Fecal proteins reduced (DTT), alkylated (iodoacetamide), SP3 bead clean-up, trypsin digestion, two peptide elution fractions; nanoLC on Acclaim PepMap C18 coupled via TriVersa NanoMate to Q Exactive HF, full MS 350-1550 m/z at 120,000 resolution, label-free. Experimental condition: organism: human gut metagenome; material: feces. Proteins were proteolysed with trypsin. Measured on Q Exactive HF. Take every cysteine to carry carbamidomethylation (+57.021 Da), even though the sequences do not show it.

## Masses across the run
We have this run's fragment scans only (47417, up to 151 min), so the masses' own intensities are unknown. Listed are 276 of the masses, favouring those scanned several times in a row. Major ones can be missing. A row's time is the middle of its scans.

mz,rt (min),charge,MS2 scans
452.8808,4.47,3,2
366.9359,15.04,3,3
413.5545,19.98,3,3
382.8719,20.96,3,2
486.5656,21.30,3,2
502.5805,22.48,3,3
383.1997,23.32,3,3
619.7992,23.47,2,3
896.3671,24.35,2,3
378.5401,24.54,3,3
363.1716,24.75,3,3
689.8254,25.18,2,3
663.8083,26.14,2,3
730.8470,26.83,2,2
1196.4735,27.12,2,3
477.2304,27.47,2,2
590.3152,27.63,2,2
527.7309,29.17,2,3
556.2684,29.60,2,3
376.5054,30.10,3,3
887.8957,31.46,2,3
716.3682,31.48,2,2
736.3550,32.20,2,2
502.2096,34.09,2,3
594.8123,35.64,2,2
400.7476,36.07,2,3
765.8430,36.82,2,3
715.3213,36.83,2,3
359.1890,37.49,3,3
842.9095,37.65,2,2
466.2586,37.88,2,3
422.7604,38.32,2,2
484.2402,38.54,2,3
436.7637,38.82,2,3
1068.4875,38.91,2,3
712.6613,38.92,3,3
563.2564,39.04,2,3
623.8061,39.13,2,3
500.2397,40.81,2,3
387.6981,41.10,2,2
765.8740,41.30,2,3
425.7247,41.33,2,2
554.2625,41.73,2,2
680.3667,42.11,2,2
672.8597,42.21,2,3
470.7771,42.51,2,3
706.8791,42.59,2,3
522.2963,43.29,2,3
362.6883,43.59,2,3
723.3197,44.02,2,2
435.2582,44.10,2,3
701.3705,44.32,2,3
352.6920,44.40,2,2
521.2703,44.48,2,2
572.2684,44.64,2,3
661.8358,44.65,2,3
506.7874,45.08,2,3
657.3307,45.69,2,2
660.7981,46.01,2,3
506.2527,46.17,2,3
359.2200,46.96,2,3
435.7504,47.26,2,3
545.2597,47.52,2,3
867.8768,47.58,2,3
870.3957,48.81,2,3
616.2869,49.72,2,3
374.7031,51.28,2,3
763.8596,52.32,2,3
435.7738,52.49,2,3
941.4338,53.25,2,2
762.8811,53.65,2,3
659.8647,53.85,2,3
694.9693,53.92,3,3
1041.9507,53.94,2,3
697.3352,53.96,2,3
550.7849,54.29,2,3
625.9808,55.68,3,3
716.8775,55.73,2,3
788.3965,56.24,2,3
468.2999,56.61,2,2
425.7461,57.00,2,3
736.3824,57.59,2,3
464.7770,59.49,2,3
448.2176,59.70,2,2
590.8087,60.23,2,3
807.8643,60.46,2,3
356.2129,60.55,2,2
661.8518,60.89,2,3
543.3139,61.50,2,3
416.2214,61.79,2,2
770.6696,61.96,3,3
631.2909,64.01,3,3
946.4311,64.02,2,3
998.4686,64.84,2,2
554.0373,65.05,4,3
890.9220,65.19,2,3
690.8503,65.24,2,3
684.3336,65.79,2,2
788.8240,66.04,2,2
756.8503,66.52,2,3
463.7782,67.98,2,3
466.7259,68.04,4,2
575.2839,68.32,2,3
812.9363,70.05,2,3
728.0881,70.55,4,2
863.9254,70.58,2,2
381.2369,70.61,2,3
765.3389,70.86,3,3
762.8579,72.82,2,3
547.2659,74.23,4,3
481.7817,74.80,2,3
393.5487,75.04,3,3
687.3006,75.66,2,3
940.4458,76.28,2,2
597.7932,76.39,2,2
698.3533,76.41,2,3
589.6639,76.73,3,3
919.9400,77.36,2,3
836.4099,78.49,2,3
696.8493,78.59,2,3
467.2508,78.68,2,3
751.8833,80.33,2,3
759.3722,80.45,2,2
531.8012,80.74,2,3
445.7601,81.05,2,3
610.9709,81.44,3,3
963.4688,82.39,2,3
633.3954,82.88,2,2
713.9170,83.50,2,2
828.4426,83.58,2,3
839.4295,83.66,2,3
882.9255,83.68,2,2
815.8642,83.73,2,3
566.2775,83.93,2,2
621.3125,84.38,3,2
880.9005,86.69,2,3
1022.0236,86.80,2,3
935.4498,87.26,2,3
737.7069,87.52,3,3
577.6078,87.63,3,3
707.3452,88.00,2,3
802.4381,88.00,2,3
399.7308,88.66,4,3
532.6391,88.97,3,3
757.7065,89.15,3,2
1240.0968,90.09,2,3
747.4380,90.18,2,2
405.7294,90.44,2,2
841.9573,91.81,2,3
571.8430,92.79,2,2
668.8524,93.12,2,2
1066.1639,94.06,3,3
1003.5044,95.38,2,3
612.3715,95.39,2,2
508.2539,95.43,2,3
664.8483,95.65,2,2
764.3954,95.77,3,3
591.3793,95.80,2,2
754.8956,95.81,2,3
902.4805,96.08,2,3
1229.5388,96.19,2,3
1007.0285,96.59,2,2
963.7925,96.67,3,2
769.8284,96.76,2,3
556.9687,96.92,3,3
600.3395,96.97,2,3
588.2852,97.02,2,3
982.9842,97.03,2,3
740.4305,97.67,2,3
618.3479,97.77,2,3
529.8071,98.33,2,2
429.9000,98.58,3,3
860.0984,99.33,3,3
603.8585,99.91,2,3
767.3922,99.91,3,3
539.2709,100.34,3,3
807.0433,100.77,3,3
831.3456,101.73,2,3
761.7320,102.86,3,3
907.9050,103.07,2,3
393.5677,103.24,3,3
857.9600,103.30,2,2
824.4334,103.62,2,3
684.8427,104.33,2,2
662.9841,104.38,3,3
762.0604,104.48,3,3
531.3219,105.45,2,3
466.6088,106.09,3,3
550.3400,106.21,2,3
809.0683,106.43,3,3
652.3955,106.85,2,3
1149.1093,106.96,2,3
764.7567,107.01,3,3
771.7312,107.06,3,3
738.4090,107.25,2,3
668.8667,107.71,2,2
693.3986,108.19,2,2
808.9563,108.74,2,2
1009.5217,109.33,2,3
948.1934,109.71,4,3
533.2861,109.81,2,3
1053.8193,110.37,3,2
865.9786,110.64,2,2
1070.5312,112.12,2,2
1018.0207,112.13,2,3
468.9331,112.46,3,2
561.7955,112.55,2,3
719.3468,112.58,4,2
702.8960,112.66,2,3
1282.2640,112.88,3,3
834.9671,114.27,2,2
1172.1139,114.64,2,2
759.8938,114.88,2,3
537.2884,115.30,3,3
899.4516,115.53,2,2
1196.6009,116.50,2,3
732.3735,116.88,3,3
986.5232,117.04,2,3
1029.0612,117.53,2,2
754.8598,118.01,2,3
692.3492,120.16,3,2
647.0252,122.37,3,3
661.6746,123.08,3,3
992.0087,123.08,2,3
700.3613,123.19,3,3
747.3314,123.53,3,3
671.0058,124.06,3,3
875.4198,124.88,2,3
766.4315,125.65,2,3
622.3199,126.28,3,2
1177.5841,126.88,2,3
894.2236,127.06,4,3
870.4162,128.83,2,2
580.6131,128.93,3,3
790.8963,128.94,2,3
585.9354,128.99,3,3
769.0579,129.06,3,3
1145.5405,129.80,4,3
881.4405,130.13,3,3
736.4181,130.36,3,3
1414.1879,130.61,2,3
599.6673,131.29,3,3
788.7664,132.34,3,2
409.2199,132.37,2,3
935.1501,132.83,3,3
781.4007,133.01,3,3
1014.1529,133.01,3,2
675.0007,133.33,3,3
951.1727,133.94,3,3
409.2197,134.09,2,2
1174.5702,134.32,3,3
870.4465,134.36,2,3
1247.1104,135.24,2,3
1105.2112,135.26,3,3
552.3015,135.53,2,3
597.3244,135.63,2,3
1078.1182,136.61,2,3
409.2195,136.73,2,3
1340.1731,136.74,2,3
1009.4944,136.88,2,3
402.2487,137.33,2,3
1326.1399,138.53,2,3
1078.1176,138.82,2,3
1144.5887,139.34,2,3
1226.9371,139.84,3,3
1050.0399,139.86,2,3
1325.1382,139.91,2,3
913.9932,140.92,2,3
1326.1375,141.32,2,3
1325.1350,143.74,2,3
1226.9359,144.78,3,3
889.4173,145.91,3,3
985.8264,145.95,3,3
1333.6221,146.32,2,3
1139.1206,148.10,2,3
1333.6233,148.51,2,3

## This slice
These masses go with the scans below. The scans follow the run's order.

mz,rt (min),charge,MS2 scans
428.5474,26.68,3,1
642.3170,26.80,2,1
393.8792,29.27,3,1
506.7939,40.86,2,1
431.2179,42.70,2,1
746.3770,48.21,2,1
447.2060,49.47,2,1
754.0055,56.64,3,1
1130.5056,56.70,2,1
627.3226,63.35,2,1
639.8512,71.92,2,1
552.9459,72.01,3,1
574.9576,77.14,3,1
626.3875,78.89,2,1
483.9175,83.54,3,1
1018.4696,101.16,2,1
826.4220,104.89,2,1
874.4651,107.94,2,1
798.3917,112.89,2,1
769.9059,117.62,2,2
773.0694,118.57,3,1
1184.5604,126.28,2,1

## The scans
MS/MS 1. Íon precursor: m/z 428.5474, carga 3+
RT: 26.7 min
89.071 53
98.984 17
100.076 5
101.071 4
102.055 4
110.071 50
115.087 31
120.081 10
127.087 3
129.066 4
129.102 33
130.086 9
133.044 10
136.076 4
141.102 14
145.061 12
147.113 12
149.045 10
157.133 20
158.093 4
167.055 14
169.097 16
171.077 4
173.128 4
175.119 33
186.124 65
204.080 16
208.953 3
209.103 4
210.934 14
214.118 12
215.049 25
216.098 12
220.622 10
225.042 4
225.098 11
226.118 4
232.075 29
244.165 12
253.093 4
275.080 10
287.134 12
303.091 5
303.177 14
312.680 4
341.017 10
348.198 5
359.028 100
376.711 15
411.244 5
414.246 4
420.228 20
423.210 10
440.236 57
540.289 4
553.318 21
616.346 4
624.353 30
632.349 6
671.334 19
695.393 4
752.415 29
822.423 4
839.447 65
Identified fragments: y1 at 175.119 | y2 at 303.177 | y3 at 440.236 | y3++ at 220.622 | y4 at 553.318 | y5 at 624.353 | y5++ at 312.680 | y6 at 695.393 | y6++ at 348.198 | y7 at 752.415 | y7++ at 376.711 | y8 at 839.447 | y8++ at 420.228 | b2 at 232.075 | y1-NH3 at 158.093 | y3-NH3 at 423.210 | y8-NH3 at 822.423 | a2 at 204.080 | int(SGA) at 216.098 | int(SGAA) at 287.134 | immonium Q at 101.071 | immonium H at 110.071 | immonium C(cam) at 133.044
Assignment: ACNVSGAAIHQR
Probability: 0.99

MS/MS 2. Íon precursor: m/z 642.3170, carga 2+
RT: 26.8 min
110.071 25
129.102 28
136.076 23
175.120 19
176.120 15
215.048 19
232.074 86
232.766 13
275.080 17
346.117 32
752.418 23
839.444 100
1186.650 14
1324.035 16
The same neutral mass as scan 1, in a different charge state and at about the same time. The peaks in common include that scan's b2, y1, y7 and y8.
Identified fragments: y1 at 175.120 | y7 at 752.418 | y8 at 839.444 | b2 at 232.074 | b3 at 346.117 | int(CN) at 275.080 | immonium H at 110.071
Assignment: ACNVSGAAIHQR
Probability: 0.90

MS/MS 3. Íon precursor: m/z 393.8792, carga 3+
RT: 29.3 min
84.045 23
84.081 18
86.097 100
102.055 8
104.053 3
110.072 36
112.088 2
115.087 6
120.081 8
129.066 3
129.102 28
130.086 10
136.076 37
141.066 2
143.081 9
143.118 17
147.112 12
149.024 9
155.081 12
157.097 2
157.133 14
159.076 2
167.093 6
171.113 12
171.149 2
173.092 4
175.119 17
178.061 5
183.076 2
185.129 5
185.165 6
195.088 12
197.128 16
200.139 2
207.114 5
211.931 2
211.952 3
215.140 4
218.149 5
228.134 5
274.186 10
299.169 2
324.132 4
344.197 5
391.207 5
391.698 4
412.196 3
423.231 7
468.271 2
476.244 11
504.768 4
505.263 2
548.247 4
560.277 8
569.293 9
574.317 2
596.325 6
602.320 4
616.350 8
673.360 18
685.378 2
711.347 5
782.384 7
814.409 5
Identified fragments: y1 at 175.119 | y2 at 274.186 | y5 at 596.325 | y6 at 711.347 | y7 at 782.384 | y7++ at 391.698 | y10++ at 505.263 | b2 at 171.113 | b4 at 299.169 | a2 at 143.118 | immonium H at 110.072 | immonium R-NH3 at 112.088
Assignment: VAAGVADAHNVR
Probability: 0.99

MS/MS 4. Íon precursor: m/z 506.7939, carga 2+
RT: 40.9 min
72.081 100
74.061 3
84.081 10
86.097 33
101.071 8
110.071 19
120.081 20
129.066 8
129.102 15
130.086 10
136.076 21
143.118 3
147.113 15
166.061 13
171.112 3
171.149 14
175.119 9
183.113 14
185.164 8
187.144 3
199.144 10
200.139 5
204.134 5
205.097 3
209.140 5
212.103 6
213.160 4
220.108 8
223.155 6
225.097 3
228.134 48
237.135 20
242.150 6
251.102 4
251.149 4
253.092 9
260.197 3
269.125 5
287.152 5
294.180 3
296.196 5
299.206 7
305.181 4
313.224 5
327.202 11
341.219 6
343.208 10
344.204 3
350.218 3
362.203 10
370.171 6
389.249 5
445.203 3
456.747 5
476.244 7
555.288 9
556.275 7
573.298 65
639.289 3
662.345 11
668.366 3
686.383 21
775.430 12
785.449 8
Identified fragments: nothing assigned
Assignment: no reliable match

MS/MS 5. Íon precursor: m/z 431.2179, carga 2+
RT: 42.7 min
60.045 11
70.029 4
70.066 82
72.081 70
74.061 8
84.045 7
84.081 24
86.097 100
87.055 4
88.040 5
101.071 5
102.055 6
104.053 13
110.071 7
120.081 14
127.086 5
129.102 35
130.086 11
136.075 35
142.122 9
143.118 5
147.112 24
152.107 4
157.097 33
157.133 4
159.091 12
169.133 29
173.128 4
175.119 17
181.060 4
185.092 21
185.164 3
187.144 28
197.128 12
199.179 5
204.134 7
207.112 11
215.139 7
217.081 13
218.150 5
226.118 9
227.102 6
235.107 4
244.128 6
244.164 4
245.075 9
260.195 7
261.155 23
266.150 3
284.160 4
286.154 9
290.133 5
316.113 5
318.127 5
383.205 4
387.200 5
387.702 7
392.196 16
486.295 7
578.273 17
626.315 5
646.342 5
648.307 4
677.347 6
Identified fragments: y1 at 147.112 | y2 at 261.155 | y3 at 392.196 | y4 at 578.273 | y5 at 677.347 | y6++ at 387.702 | b2 at 185.092 | b3 at 284.160 | y1-H2O at 129.102 | y1-NH3 at 130.086 | y2-NH3 at 244.128 | b3-H2O at 266.150 | a1 at 60.045 | a2 at 157.097 | int(PV-CO) at 169.133 | int(PV) at 197.128 | int(VW) at 286.154 | int(WM-CO) at 290.133 | int(WM) at 318.127 | int(PVW) at 383.205 | immonium P at 70.066 | immonium V at 72.081 | immonium K-NH3 at 84.081 | immonium N at 87.055 | immonium M at 104.053 | immonium W at 159.091
Assignment: SPVWMNK
Probability: 0.99

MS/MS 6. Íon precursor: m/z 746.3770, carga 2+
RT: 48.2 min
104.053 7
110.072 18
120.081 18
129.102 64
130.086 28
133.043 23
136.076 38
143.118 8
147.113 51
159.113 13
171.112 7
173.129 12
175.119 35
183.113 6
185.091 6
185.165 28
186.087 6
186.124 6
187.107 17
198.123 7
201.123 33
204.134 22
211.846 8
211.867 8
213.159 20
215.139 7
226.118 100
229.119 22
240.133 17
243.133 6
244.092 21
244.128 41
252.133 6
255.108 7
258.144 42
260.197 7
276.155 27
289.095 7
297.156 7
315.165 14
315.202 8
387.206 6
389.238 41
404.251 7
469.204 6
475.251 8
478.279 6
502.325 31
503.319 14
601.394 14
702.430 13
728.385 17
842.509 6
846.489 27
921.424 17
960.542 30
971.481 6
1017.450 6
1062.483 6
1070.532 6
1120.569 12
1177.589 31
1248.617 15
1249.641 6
Identified fragments: nothing assigned
Assignment: unidentified

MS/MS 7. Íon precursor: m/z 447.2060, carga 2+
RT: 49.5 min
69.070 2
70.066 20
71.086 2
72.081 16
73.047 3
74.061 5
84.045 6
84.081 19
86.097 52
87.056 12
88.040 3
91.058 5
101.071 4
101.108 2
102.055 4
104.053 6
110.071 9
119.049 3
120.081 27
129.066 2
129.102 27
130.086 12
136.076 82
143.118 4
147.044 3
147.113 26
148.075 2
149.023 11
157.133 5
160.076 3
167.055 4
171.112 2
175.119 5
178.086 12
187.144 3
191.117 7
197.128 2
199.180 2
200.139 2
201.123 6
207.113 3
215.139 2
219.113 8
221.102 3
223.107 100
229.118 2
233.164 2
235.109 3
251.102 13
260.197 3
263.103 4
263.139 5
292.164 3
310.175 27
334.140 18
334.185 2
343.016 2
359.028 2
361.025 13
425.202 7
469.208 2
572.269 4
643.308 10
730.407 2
Identified fragments: y1 at 147.113 | y2 at 310.175 | y3 at 425.202 | y4 at 572.269 | y5 at 643.308 | b2 at 251.102 | b4 at 469.208 | y1-H2O at 129.102 | y1-NH3 at 130.086 | y2-H2O at 292.164 | a2 at 223.107 | int(AF-CO) at 191.117 | int(YA-CO) at 207.113 | int(AF) at 219.113 | int(YA) at 235.109 | int(FD) at 263.103 | int(AFD) at 334.140 | immonium K-NH3 at 84.081 | immonium D at 88.040 | immonium K at 101.108 | immonium F at 120.081 | immonium Y at 136.076
Assignment: SYAFDYK
Probability: 0.99

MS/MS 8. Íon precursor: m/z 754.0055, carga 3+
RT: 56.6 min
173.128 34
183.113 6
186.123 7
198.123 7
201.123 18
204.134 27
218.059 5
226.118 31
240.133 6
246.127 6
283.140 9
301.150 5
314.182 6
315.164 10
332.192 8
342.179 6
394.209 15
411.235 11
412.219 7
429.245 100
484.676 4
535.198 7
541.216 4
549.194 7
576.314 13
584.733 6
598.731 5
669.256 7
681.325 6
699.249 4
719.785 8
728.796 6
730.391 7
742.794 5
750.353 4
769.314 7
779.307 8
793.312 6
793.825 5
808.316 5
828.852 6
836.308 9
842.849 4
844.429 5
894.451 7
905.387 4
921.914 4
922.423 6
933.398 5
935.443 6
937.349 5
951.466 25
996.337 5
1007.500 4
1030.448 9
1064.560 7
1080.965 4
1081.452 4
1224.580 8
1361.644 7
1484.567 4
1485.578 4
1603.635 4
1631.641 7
Identified fragments: y2 at 204.134 | y3 at 332.192 | y4 at 429.245 | y5 at 576.314 | y9 at 894.451 | y10 at 951.466 | y11 at 1064.560 | y12 at 1224.580 | y13 at 1361.644 | y13++ at 681.325 | y17++ at 921.914 | y19++ at 1030.448 | y20++ at 1080.965 | b2 at 201.123 | b10++ at 598.731 | b15++ at 769.314 | b16++ at 842.849 | y2-H2O at 186.123 | y3-H2O at 314.182 | y3-NH3 at 315.164 | y4-H2O at 411.235 | y4-NH3 at 412.219 | b2-H2O at 183.113 | b3-H2O at 240.133 | a2 at 173.128 | int(PQ-CO) at 198.123 | int(GC) at 218.059 | int(PQ) at 226.118 | int(PQG) at 283.140 | y17++ isotope at 922.423
Assignment: VTGCNTEHHCIGGGGFFPQGK
Probability: 0.99

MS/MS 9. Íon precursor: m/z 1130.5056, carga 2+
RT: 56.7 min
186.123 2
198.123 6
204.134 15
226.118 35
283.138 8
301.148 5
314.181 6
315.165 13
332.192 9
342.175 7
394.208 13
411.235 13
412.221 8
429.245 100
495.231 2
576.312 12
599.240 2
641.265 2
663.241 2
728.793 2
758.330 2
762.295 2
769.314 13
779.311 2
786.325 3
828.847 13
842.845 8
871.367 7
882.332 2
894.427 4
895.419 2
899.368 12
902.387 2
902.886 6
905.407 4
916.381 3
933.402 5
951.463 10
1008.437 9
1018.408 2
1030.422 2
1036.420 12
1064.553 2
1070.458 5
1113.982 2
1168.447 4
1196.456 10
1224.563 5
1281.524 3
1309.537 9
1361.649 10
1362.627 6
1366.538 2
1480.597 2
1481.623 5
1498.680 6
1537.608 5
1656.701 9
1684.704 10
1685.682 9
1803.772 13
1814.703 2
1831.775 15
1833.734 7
Same neutral mass as scan 8, at another charge and at about the same time. Recurring here: scan 8's y2, y3, y4, y5, y10, y11, y12 and y13.
Identified fragments: y2 at 204.134 | y3 at 332.192 | y4 at 429.245 | y5 at 576.312 | y10 at 951.463 | y11 at 1064.553 | y12 at 1224.563 | y13 at 1361.649 | y14 at 1498.680 | b7 at 762.295 | b8 at 899.368 | b9 at 1036.420 | b10 at 1196.456 | b11 at 1309.537 | b12 at 1366.538 | b14 at 1480.597 | b15 at 1537.608 | b15++ at 769.314 | b16 at 1684.704 | b16++ at 842.845 | b17 at 1831.775 | b17++ at 916.381 | y2-H2O at 186.123 | y3-H2O at 314.181 | y3-NH3 at 315.165 | y4-H2O at 411.235 | y4-NH3 at 412.221 | b8-NH3 at 882.332 | b9-H2O at 1018.408 | b17-NH3 at 1814.703 | a8 at 871.367 | a16 at 1656.701 | a17 at 1803.772 | int(PQ-CO) at 198.123 | int(PQ) at 226.118 | int(PQG) at 283.138
Assignment: VTGCNTEHHCIGGGGFFPQGK
Probability: 0.99

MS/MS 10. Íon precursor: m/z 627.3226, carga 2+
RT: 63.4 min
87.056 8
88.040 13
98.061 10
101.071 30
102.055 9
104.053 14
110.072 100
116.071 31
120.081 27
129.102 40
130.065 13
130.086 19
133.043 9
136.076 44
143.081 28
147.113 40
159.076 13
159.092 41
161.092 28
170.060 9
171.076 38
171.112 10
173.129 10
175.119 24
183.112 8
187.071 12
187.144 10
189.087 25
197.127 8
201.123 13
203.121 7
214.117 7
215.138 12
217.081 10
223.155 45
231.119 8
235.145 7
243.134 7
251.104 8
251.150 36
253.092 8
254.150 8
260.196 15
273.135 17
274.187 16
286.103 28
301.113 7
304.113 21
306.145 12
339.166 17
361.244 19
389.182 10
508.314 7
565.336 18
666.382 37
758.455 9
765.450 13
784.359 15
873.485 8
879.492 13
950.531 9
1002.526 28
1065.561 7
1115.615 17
Identified fragments: y1 at 147.113 | y2 at 260.196 | y3 at 361.244 | y4 at 508.314 | y5 at 565.336 | y6 at 666.382 | y7 at 765.450 | y8 at 879.492 | y9 at 950.531 | y10 at 1065.561 | b2 at 189.087 | b3 at 304.113 | y1-H2O at 129.102 | y1-NH3 at 130.086 | b2-H2O at 171.076 | b3-H2O at 286.103 | a2 at 161.092 | int(DAN) at 301.113 | int(TGF) at 306.145 | immonium N at 87.056 | immonium D at 88.040 | immonium F at 120.081
Assignment: STDANVTGFTLK
Probability: 0.99

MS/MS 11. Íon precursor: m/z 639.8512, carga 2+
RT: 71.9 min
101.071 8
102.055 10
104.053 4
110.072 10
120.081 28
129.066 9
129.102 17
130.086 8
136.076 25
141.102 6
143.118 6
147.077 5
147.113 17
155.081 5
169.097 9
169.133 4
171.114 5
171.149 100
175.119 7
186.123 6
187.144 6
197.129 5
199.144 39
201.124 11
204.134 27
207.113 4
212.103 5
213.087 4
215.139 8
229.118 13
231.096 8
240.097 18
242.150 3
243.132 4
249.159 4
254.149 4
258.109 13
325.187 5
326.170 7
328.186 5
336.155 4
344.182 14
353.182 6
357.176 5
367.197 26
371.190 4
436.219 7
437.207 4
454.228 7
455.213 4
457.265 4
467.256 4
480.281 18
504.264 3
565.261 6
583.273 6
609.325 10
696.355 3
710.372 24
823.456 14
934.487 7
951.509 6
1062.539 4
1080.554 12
Identified fragments: y1 at 147.113 | y2 at 204.134 | y3 at 367.197 | y4 at 480.281 | y5 at 609.325 | y6 at 710.372 | y7 at 823.456 | y8 at 951.509 | y9 at 1080.554 | b2 at 199.144 | b3 at 328.186 | y1-H2O at 129.102 | y1-NH3 at 130.086 | y2-H2O at 186.123 | y8-NH3 at 934.487 | y8-H2O++ at 467.256 | y9-H2O at 1062.539 | a2 at 171.149 | int(LT-CO) at 187.144 | int(LT-H2O) at 197.129 | int(VE-CO) at 201.124 | int(TE-H2O) at 213.087 | int(LT) at 215.139 | int(VE) at 229.118 | int(TE) at 231.096 | int(EQ-H2O) at 240.097 | int(QL) at 242.150 | int(EL) at 243.132 | int(EQ) at 258.109 | int(LTE-H2O) at 326.170 | int(LTE) at 344.182 | int(EQL-H2O) at 353.182 | int(VEQ) at 357.176 | int(EQL) at 371.190 | int(LTEL) at 457.265 | immonium Q at 101.071 | immonium E at 102.055 | immonium Y at 136.076
Assignment: VVEQLTELYGK
Probability: 0.99

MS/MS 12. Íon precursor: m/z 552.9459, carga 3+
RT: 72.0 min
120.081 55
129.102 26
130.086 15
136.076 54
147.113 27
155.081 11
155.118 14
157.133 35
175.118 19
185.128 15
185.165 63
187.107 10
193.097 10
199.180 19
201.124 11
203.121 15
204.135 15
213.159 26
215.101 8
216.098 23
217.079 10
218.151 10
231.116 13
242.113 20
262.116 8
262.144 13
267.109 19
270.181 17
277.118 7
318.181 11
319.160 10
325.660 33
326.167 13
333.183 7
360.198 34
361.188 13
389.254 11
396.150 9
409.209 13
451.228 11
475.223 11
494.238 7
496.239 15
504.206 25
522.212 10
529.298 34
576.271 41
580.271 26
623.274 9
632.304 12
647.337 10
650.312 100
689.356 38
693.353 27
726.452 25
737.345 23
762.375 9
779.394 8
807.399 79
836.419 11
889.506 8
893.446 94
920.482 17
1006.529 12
Identified fragments: y1 at 147.113 | y3 at 409.209 | y4 at 496.239 | y6 at 650.312 | y6++ at 325.660 | y7 at 737.345 | b2 at 185.128 | b4 at 451.228 | b5 at 580.271 | b6 at 693.353 | b7 at 807.399 | b8 at 920.482 | y1-H2O at 129.102 | y1-NH3 at 130.086 | y6-H2O at 632.304 | a2 at 157.133 | int(SPG) at 242.113 | int(EHE) at 396.150 | int(HELN) at 494.238 | int(PGSFD) at 504.206 | immonium F at 120.081
Assignment: AIEHELNISPGSFDK
Probability: 0.99

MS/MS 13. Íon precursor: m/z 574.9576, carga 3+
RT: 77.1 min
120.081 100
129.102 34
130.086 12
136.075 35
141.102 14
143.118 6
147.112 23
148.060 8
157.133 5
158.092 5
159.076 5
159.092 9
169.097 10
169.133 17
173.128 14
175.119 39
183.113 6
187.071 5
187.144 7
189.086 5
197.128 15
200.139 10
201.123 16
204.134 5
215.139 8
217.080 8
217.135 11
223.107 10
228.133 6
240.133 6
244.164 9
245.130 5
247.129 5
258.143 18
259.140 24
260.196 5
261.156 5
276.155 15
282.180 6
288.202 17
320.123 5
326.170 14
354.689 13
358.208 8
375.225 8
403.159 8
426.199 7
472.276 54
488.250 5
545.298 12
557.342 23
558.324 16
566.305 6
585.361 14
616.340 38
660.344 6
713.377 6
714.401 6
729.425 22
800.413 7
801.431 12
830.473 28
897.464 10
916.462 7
Identified fragments: nothing assigned
Assignment: none found

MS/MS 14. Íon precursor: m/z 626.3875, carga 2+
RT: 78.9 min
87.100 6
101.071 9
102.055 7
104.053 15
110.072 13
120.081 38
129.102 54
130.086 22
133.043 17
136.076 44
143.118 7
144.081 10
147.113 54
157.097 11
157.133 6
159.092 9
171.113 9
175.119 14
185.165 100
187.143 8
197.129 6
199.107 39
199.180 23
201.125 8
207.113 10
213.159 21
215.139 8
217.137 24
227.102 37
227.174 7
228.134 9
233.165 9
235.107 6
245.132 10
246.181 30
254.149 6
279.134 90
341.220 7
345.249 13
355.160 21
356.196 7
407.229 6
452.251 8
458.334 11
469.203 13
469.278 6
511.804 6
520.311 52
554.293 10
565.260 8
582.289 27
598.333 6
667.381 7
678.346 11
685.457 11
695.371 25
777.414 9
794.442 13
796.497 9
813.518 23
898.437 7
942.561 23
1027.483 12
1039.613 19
Identified fragments: y1 at 147.113 | y2 at 246.181 | y3 at 345.249 | y4 at 458.334 | y6 at 685.457 | y7 at 813.518 | y8 at 942.561 | y9 at 1039.613 | y9++ at 520.311 | b2 at 213.159 | b7 at 794.442 | y1-H2O at 129.102 | y1-NH3 at 130.086 | y7-NH3 at 796.497 | b7-NH3 at 777.414 | a2 at 185.165 | int(NLL) at 341.220 | int(PEQ) at 355.160 | int(PEQN) at 469.203 | int(QNLL) at 469.278 | int(PEQNL) at 582.289 | int(PEQNLL) at 695.371 | immonium Q at 101.071 | immonium E at 102.055
Assignment: VIPEQNLLVVK
Probability: 0.99

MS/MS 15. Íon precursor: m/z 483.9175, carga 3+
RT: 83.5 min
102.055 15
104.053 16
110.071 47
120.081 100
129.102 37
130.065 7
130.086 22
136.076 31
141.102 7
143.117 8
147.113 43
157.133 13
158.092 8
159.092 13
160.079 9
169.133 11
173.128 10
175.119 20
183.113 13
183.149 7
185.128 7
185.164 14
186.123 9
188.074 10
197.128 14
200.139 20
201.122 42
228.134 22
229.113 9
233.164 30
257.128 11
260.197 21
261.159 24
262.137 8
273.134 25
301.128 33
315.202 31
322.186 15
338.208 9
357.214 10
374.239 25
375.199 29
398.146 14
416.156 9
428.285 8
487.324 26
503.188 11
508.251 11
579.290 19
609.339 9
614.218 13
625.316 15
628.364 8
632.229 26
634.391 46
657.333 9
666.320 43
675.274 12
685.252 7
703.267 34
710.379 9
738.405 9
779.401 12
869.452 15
Identified fragments: y1 at 147.113 | y2 at 260.197 | y3 at 374.239 | y4++ at 261.159 | y5 at 634.391 | b2 at 301.128 | b3 at 416.156 | b4 at 503.188 | b5 at 632.229 | b6 at 703.267 | y1-H2O at 129.102 | y1-NH3 at 130.086 | y3-NH3 at 357.214 | b3-H2O at 398.146 | b5-H2O at 614.218 | b6-H2O at 685.252 | a2 at 273.134 | a6 at 675.274 | int(AI-CO) at 157.133 | int(AI) at 185.128 | int(NI-CO) at 200.139 | int(NI) at 228.134 | int(LFN) at 375.199 | immonium E at 102.055 | immonium H at 110.071 | immonium F at 120.081 | immonium Y at 136.076
Assignment: HYDSEAILFNIK
Probability: 0.99

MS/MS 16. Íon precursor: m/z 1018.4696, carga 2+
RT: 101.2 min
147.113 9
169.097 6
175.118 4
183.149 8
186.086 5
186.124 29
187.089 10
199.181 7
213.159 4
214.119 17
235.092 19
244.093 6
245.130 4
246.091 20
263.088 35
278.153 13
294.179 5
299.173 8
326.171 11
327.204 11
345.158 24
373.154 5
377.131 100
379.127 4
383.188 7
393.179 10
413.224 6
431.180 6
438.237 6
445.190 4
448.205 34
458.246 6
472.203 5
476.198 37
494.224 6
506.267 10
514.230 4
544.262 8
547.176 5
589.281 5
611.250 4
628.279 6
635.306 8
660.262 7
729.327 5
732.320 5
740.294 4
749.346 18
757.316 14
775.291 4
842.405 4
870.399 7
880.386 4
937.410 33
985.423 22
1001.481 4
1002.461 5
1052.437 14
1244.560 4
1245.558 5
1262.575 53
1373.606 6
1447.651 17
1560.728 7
Identified fragments: y1 at 147.113 | y2 at 278.153 | y3 at 393.179 | y4 at 506.267 | y5 at 635.306 | y6 at 749.346 | y7 at 880.386 | y8 at 937.410 | y9 at 1052.437 | y11 at 1262.575 | y13 at 1447.651 | y14 at 1560.728 | b2 at 263.088 | b3 at 377.131 | b4 at 476.198 | b5 at 589.281 | y6-NH3 at 732.320 | y11-H2O at 1244.560 | y12-NH3 at 1373.606 | a2 at 235.092 | a4 at 448.205 | int(GQ) at 186.086 | int(NV-CO) at 186.124 | int(VI) at 213.159 | int(NV) at 214.119 | int(NE) at 244.093 | int(MN) at 246.091 | int(IGQ) at 299.173 | int(PID) at 326.171 | int(NVI) at 327.204 | int(MNV) at 345.158 | int(NELD) at 472.203 | int(PIDGM) at 514.230 | int(PIDGMN) at 628.279 | y11-H2O isotope at 1245.558
Assignment: MMNVIGQPIDGMNELDMK
Probability: 0.99

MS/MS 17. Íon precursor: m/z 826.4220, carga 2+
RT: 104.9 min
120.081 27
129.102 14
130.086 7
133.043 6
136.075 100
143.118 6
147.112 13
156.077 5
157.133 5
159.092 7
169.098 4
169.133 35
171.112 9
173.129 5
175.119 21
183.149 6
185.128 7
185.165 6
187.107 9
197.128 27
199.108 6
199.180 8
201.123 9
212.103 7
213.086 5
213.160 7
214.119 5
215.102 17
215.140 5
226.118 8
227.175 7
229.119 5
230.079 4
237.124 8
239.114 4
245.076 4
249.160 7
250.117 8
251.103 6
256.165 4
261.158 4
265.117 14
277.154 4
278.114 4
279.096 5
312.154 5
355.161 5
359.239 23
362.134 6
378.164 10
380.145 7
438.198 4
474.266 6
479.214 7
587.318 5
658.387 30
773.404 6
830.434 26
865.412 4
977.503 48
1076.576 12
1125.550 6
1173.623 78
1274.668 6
Identified fragments: y1 at 175.119 | y3 at 359.239 | y4 at 474.266 | y6 at 658.387 | y8 at 830.434 | y9 at 977.503 | y10 at 1076.576 | y11 at 1173.623 | y11++ at 587.318 | y12 at 1274.668 | b2 at 215.102 | b3 at 378.164 | b4 at 479.214 | a2 at 187.107 | int(AI-CO) at 157.133 | int(PV-CO) at 169.133 | int(TP-CO) at 171.112 | int(AI) at 185.128 | int(PV) at 197.128 | int(TP) at 199.108 | int(ID-CO) at 201.123 | int(ID) at 229.119 | int(YT-CO) at 237.124 | int(DY-CO) at 251.103 | int(YT) at 265.117 | int(DY) at 279.096 | int(DYT-H2O) at 362.134 | int(DYT) at 380.145 | immonium F at 120.081 | immonium Y at 136.075
Assignment: VDYTPVFGDAIDLAR
Probability: 0.99

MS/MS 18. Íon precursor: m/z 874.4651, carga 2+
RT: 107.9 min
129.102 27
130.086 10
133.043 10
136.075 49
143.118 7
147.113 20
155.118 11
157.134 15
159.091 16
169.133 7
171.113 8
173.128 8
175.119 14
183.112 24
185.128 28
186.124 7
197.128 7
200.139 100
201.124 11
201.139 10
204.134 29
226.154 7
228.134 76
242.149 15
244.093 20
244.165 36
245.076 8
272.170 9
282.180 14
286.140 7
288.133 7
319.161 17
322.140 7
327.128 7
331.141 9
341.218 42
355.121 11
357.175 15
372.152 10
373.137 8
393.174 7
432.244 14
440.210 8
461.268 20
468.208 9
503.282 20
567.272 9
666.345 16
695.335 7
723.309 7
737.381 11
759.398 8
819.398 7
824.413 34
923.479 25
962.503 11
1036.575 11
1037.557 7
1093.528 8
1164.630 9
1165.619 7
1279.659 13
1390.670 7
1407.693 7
Identified fragments: y1 at 147.113 | y2 at 204.134 | y3 at 319.161 | y4 at 432.244 | y5 at 503.282 | y6 at 666.345 | y7 at 737.381 | y8 at 824.413 | y9 at 923.479 | y10 at 1036.575 | y12 at 1164.630 | y13 at 1279.659 | b2 at 228.134 | b3 at 341.218 | y1-H2O at 129.102 | y1-NH3 at 130.086 | y2-H2O at 186.124 | b5-NH3 at 567.272 | b7-NH3 at 695.335 | a2 at 200.139 | int(AI-CO) at 157.134 | int(AI) at 185.128 | int(IQ) at 242.149 | int(QD) at 244.093 | int(LDG) at 286.140 | int(SAY) at 322.140 | int(IQD) at 357.175 | int(QDGA) at 372.152 | int(SAYA) at 393.174 | immonium Y at 136.075
Assignment: NLIQDGAIVSAYALDGK
Probability: 0.99

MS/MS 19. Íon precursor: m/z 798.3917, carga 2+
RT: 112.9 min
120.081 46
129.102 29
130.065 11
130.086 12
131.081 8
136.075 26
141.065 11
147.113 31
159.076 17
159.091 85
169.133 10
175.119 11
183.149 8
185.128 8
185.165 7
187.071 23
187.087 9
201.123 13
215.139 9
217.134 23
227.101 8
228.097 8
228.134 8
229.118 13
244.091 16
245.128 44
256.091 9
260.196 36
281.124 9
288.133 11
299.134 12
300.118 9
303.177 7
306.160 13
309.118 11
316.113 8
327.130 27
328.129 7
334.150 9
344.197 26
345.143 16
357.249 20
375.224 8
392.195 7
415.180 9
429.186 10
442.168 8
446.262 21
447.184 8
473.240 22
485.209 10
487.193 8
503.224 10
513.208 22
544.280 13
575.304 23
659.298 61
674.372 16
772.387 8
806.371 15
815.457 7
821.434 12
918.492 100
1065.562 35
Identified fragments: y1 at 147.113 | y2 at 260.196 | y3 at 375.224 | y4 at 446.262 | y5 at 575.304 | y6 at 674.372 | y7 at 821.434 | y8 at 918.492 | y9 at 1065.562 | b2 at 187.071 | b3 at 244.091 | b4 at 345.143 | y1-H2O at 129.102 | y1-NH3 at 130.086 | b4-H2O at 327.130 | b5-H2O at 513.208 | a2 at 159.076 | int(VE-CO) at 201.123 | int(FP-CO) at 217.134 | int(VE) at 229.118 | int(FP) at 245.128 | int(TW) at 288.133 | int(EAD) at 316.113 | int(PFV) at 344.197 | int(FPF) at 392.195 | int(VEAD) at 415.180 | int(PFVE) at 473.240 | int(PFVEA) at 544.280 | int(PFVEAD) at 659.298 | immonium F at 120.081 | immonium W at 159.091
Assignment: ADGTWFPFVEADIK
Probability: 0.99

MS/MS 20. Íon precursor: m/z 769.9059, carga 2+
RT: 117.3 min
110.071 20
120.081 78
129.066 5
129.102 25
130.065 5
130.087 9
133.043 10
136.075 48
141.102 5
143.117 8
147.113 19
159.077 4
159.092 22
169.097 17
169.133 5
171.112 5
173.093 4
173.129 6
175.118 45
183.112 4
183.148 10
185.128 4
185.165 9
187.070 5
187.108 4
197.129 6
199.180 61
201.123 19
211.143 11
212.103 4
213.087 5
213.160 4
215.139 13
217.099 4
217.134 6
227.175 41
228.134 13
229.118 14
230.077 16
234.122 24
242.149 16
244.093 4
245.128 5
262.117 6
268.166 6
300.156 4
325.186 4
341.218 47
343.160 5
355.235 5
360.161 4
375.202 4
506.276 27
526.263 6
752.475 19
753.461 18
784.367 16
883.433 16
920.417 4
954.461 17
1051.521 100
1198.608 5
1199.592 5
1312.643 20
Identified fragments: y1 at 175.118 | y4 at 506.276 | y6 at 784.367 | y7 at 883.433 | y8 at 954.461 | y9 at 1051.521 | y9++ at 526.263 | y10 at 1198.608 | y11 at 1312.643 | b2 at 227.175 | b3 at 341.218 | y2-NH3 at 245.128 | a2 at 199.180 | int(PA-CO) at 141.102 | int(AV-CO) at 143.117 | int(PA) at 169.097 | int(AV) at 171.112 | int(LS-CO) at 173.129 | int(LS-H2O) at 183.112 | int(LS) at 201.123 | int(IN) at 228.134 | int(NF-CO) at 234.122 | int(NF) at 262.117 | int(PAV) at 268.166 | int(DML) at 360.161 | int(INF) at 375.202 | immonium F at 120.081 | immonium Y at 136.075
Assignment: IINFPAVYDMLSR
Probability: 0.99

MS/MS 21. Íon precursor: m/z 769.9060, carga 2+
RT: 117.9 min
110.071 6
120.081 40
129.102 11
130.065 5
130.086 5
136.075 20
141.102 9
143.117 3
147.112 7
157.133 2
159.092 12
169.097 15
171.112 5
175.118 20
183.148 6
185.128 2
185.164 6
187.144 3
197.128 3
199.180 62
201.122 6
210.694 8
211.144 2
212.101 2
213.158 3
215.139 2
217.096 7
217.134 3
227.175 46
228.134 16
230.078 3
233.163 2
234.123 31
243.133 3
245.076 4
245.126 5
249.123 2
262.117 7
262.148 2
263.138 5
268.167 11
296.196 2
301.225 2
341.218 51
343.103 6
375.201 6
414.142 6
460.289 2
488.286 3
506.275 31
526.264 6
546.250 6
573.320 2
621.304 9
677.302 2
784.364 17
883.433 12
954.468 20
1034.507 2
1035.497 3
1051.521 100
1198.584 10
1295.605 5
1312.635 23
Same precursor as scan 20. Recurring here: that scan's y4, y6, y7, y8, y9, y9++, y10 and y11.
Identified fragments: y1 at 175.118 | y2 at 262.148 | y4 at 506.275 | y5 at 621.304 | y6 at 784.364 | y7 at 883.433 | y8 at 954.468 | y9 at 1051.521 | y9++ at 526.264 | y10 at 1198.584 | y11 at 1312.635 | b2 at 227.175 | b3 at 341.218 | b4 at 488.286 | y2-NH3 at 245.126 | y11-NH3 at 1295.605 | a2 at 199.180 | a4 at 460.289 | int(PA-CO) at 141.102 | int(AV-CO) at 143.117 | int(PA) at 169.097 | int(AV) at 171.112 | int(LS) at 201.122 | int(IN) at 228.134 | int(NF-CO) at 234.123 | int(NF) at 262.117 | int(VY) at 263.138 | int(PAV) at 268.167 | int(INF) at 375.201 | int(PAVYD) at 546.250 | immonium F at 120.081 | immonium Y at 136.075
Assignment: IINFPAVYDMLSR
Probability: 0.99

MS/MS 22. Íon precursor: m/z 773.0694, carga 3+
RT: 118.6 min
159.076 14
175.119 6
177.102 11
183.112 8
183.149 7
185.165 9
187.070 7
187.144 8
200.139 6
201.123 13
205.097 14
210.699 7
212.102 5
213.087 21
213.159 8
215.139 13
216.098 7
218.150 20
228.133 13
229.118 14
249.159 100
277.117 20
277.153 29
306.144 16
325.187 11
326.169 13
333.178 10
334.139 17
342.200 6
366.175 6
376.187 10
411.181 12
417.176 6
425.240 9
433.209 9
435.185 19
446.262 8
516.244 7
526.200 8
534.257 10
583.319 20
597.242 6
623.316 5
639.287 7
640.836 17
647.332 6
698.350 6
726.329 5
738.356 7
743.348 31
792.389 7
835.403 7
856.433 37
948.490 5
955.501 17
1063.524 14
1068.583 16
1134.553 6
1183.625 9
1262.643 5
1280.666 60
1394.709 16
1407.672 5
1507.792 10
Identified fragments: y2 at 218.150 | y3 at 333.178 | y4 at 446.262 | y5 at 583.319 | y6 at 743.348 | y7 at 856.433 | y8 at 955.501 | y9 at 1068.583 | y11 at 1280.666 | y11++ at 640.836 | y12 at 1394.709 | y13 at 1507.792 | y17+++ at 647.332 | b2 at 277.153 | y2-H2O at 200.139 | y2-NH3 at 201.123 | y6-NH3 at 726.329 | b7-H2O at 792.389 | a2 at 249.159 | int(TG) at 159.076 | int(GF-CO) at 177.102 | int(VL-CO) at 185.165 | int(DA) at 187.070 | int(LT-CO) at 187.144 | int(GF) at 205.097 | int(NP) at 212.102 | int(PD) at 213.087 | int(VL) at 213.159 | int(LT) at 215.139 | int(LN) at 228.133 | int(EV) at 229.118 | int(FE) at 277.117 | int(TGF) at 306.144 | int(LNP) at 325.187 | int(PDL) at 326.169 | int(GFE) at 334.139 | int(EVL) at 342.200 | int(HLD) at 366.175 | int(FEV) at 376.187 | int(ICH) at 411.181 | int(PDLV) at 425.240 | int(GFEV) at 433.209 | int(TGFE) at 435.185 | int(PDLVIC) at 698.350
Assignment: YLTGFEVLNPDLVICHLDAK
Probability: 0.99

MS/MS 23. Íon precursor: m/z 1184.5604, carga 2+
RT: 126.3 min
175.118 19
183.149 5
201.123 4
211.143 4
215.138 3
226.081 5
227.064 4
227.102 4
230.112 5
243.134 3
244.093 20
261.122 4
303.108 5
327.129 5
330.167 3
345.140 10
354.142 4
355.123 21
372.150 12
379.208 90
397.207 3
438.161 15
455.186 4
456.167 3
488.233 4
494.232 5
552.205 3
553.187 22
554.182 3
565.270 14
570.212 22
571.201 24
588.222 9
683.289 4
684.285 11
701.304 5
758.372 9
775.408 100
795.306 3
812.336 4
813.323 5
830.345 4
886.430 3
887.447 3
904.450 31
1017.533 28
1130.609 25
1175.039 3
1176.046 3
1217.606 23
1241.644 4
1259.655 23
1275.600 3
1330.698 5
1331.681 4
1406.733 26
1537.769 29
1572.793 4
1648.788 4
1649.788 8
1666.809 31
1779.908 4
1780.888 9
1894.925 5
Identified fragments: y1 at 175.118 | y3 at 379.208 | y4 at 494.232 | y5 at 565.270 | y7 at 775.408 | y8 at 904.450 | y9 at 1017.533 | y10 at 1130.609 | y11 at 1259.655 | y12 at 1406.733 | y13 at 1537.769 | y14 at 1666.809 | y15 at 1779.908 | y16 at 1894.925 | b2 at 244.093 | b3 at 372.150 | b5 at 588.222 | b6 at 701.304 | b7 at 830.345 | y7-NH3 at 758.372 | y8-H2O at 886.430 | y11-H2O at 1241.644 | y14-H2O at 1648.788 | y14-NH3 at 1649.788 | b2-H2O at 226.081 | b2-NH3 at 227.064 | b3-H2O at 354.142 | b3-NH3 at 355.123 | b4-H2O at 455.186 | b4-NH3 at 456.167 | b5-H2O at 570.212 | b5-NH3 at 571.201 | b6-H2O at 683.289 | b6-NH3 at 684.285 | b7-H2O at 812.336 | b7-NH3 at 813.323 | p-H2O++ at 1175.039 | int(PI-CO) at 183.149 | int(PI) at 211.143 | int(IE-CO) at 215.138 | int(EP) at 227.102 | int(QT) at 230.112 | int(IE) at 243.134 | int(DQT-H2O) at 327.129 | int(TDI) at 330.167 | int(DQT) at 345.140 | int(PIAD) at 397.207
Assignment: QDQTDIEMFELLEPIADGFR with an M+1 precursor
Probability: 0.90

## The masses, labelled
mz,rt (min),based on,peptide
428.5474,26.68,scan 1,ACNVSGAAIHQR
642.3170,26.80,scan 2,ACNVSGAAIHQR
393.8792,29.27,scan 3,VAAGVADAHNVR
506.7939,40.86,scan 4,unassigned
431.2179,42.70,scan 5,SPVWMNK
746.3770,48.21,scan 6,unassigned
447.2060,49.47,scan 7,SYAFDYK
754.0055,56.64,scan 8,VTGCNTEHHCIGGGGFFPQGK
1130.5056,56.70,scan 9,VTGCNTEHHCIGGGGFFPQGK
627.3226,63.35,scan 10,STDANVTGFTLK
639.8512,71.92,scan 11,VVEQLTELYGK
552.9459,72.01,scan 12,AIEHELNISPGSFDK
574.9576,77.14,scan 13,unassigned
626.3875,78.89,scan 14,VIPEQNLLVVK
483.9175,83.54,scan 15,HYDSEAILFNIK
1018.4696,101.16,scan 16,MMNVIGQPIDGMNELDMK
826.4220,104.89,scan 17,VDYTPVFGDAIDLAR
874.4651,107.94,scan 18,NLIQDGAIVSAYALDGK
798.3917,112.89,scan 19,ADGTWFPFVEADIK
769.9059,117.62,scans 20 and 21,IINFPAVYDMLSR
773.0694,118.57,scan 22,YLTGFEVLNPDLVICHLDAK
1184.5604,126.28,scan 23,QDQTDIEMFELLEPIADGFR with an M+1 precursor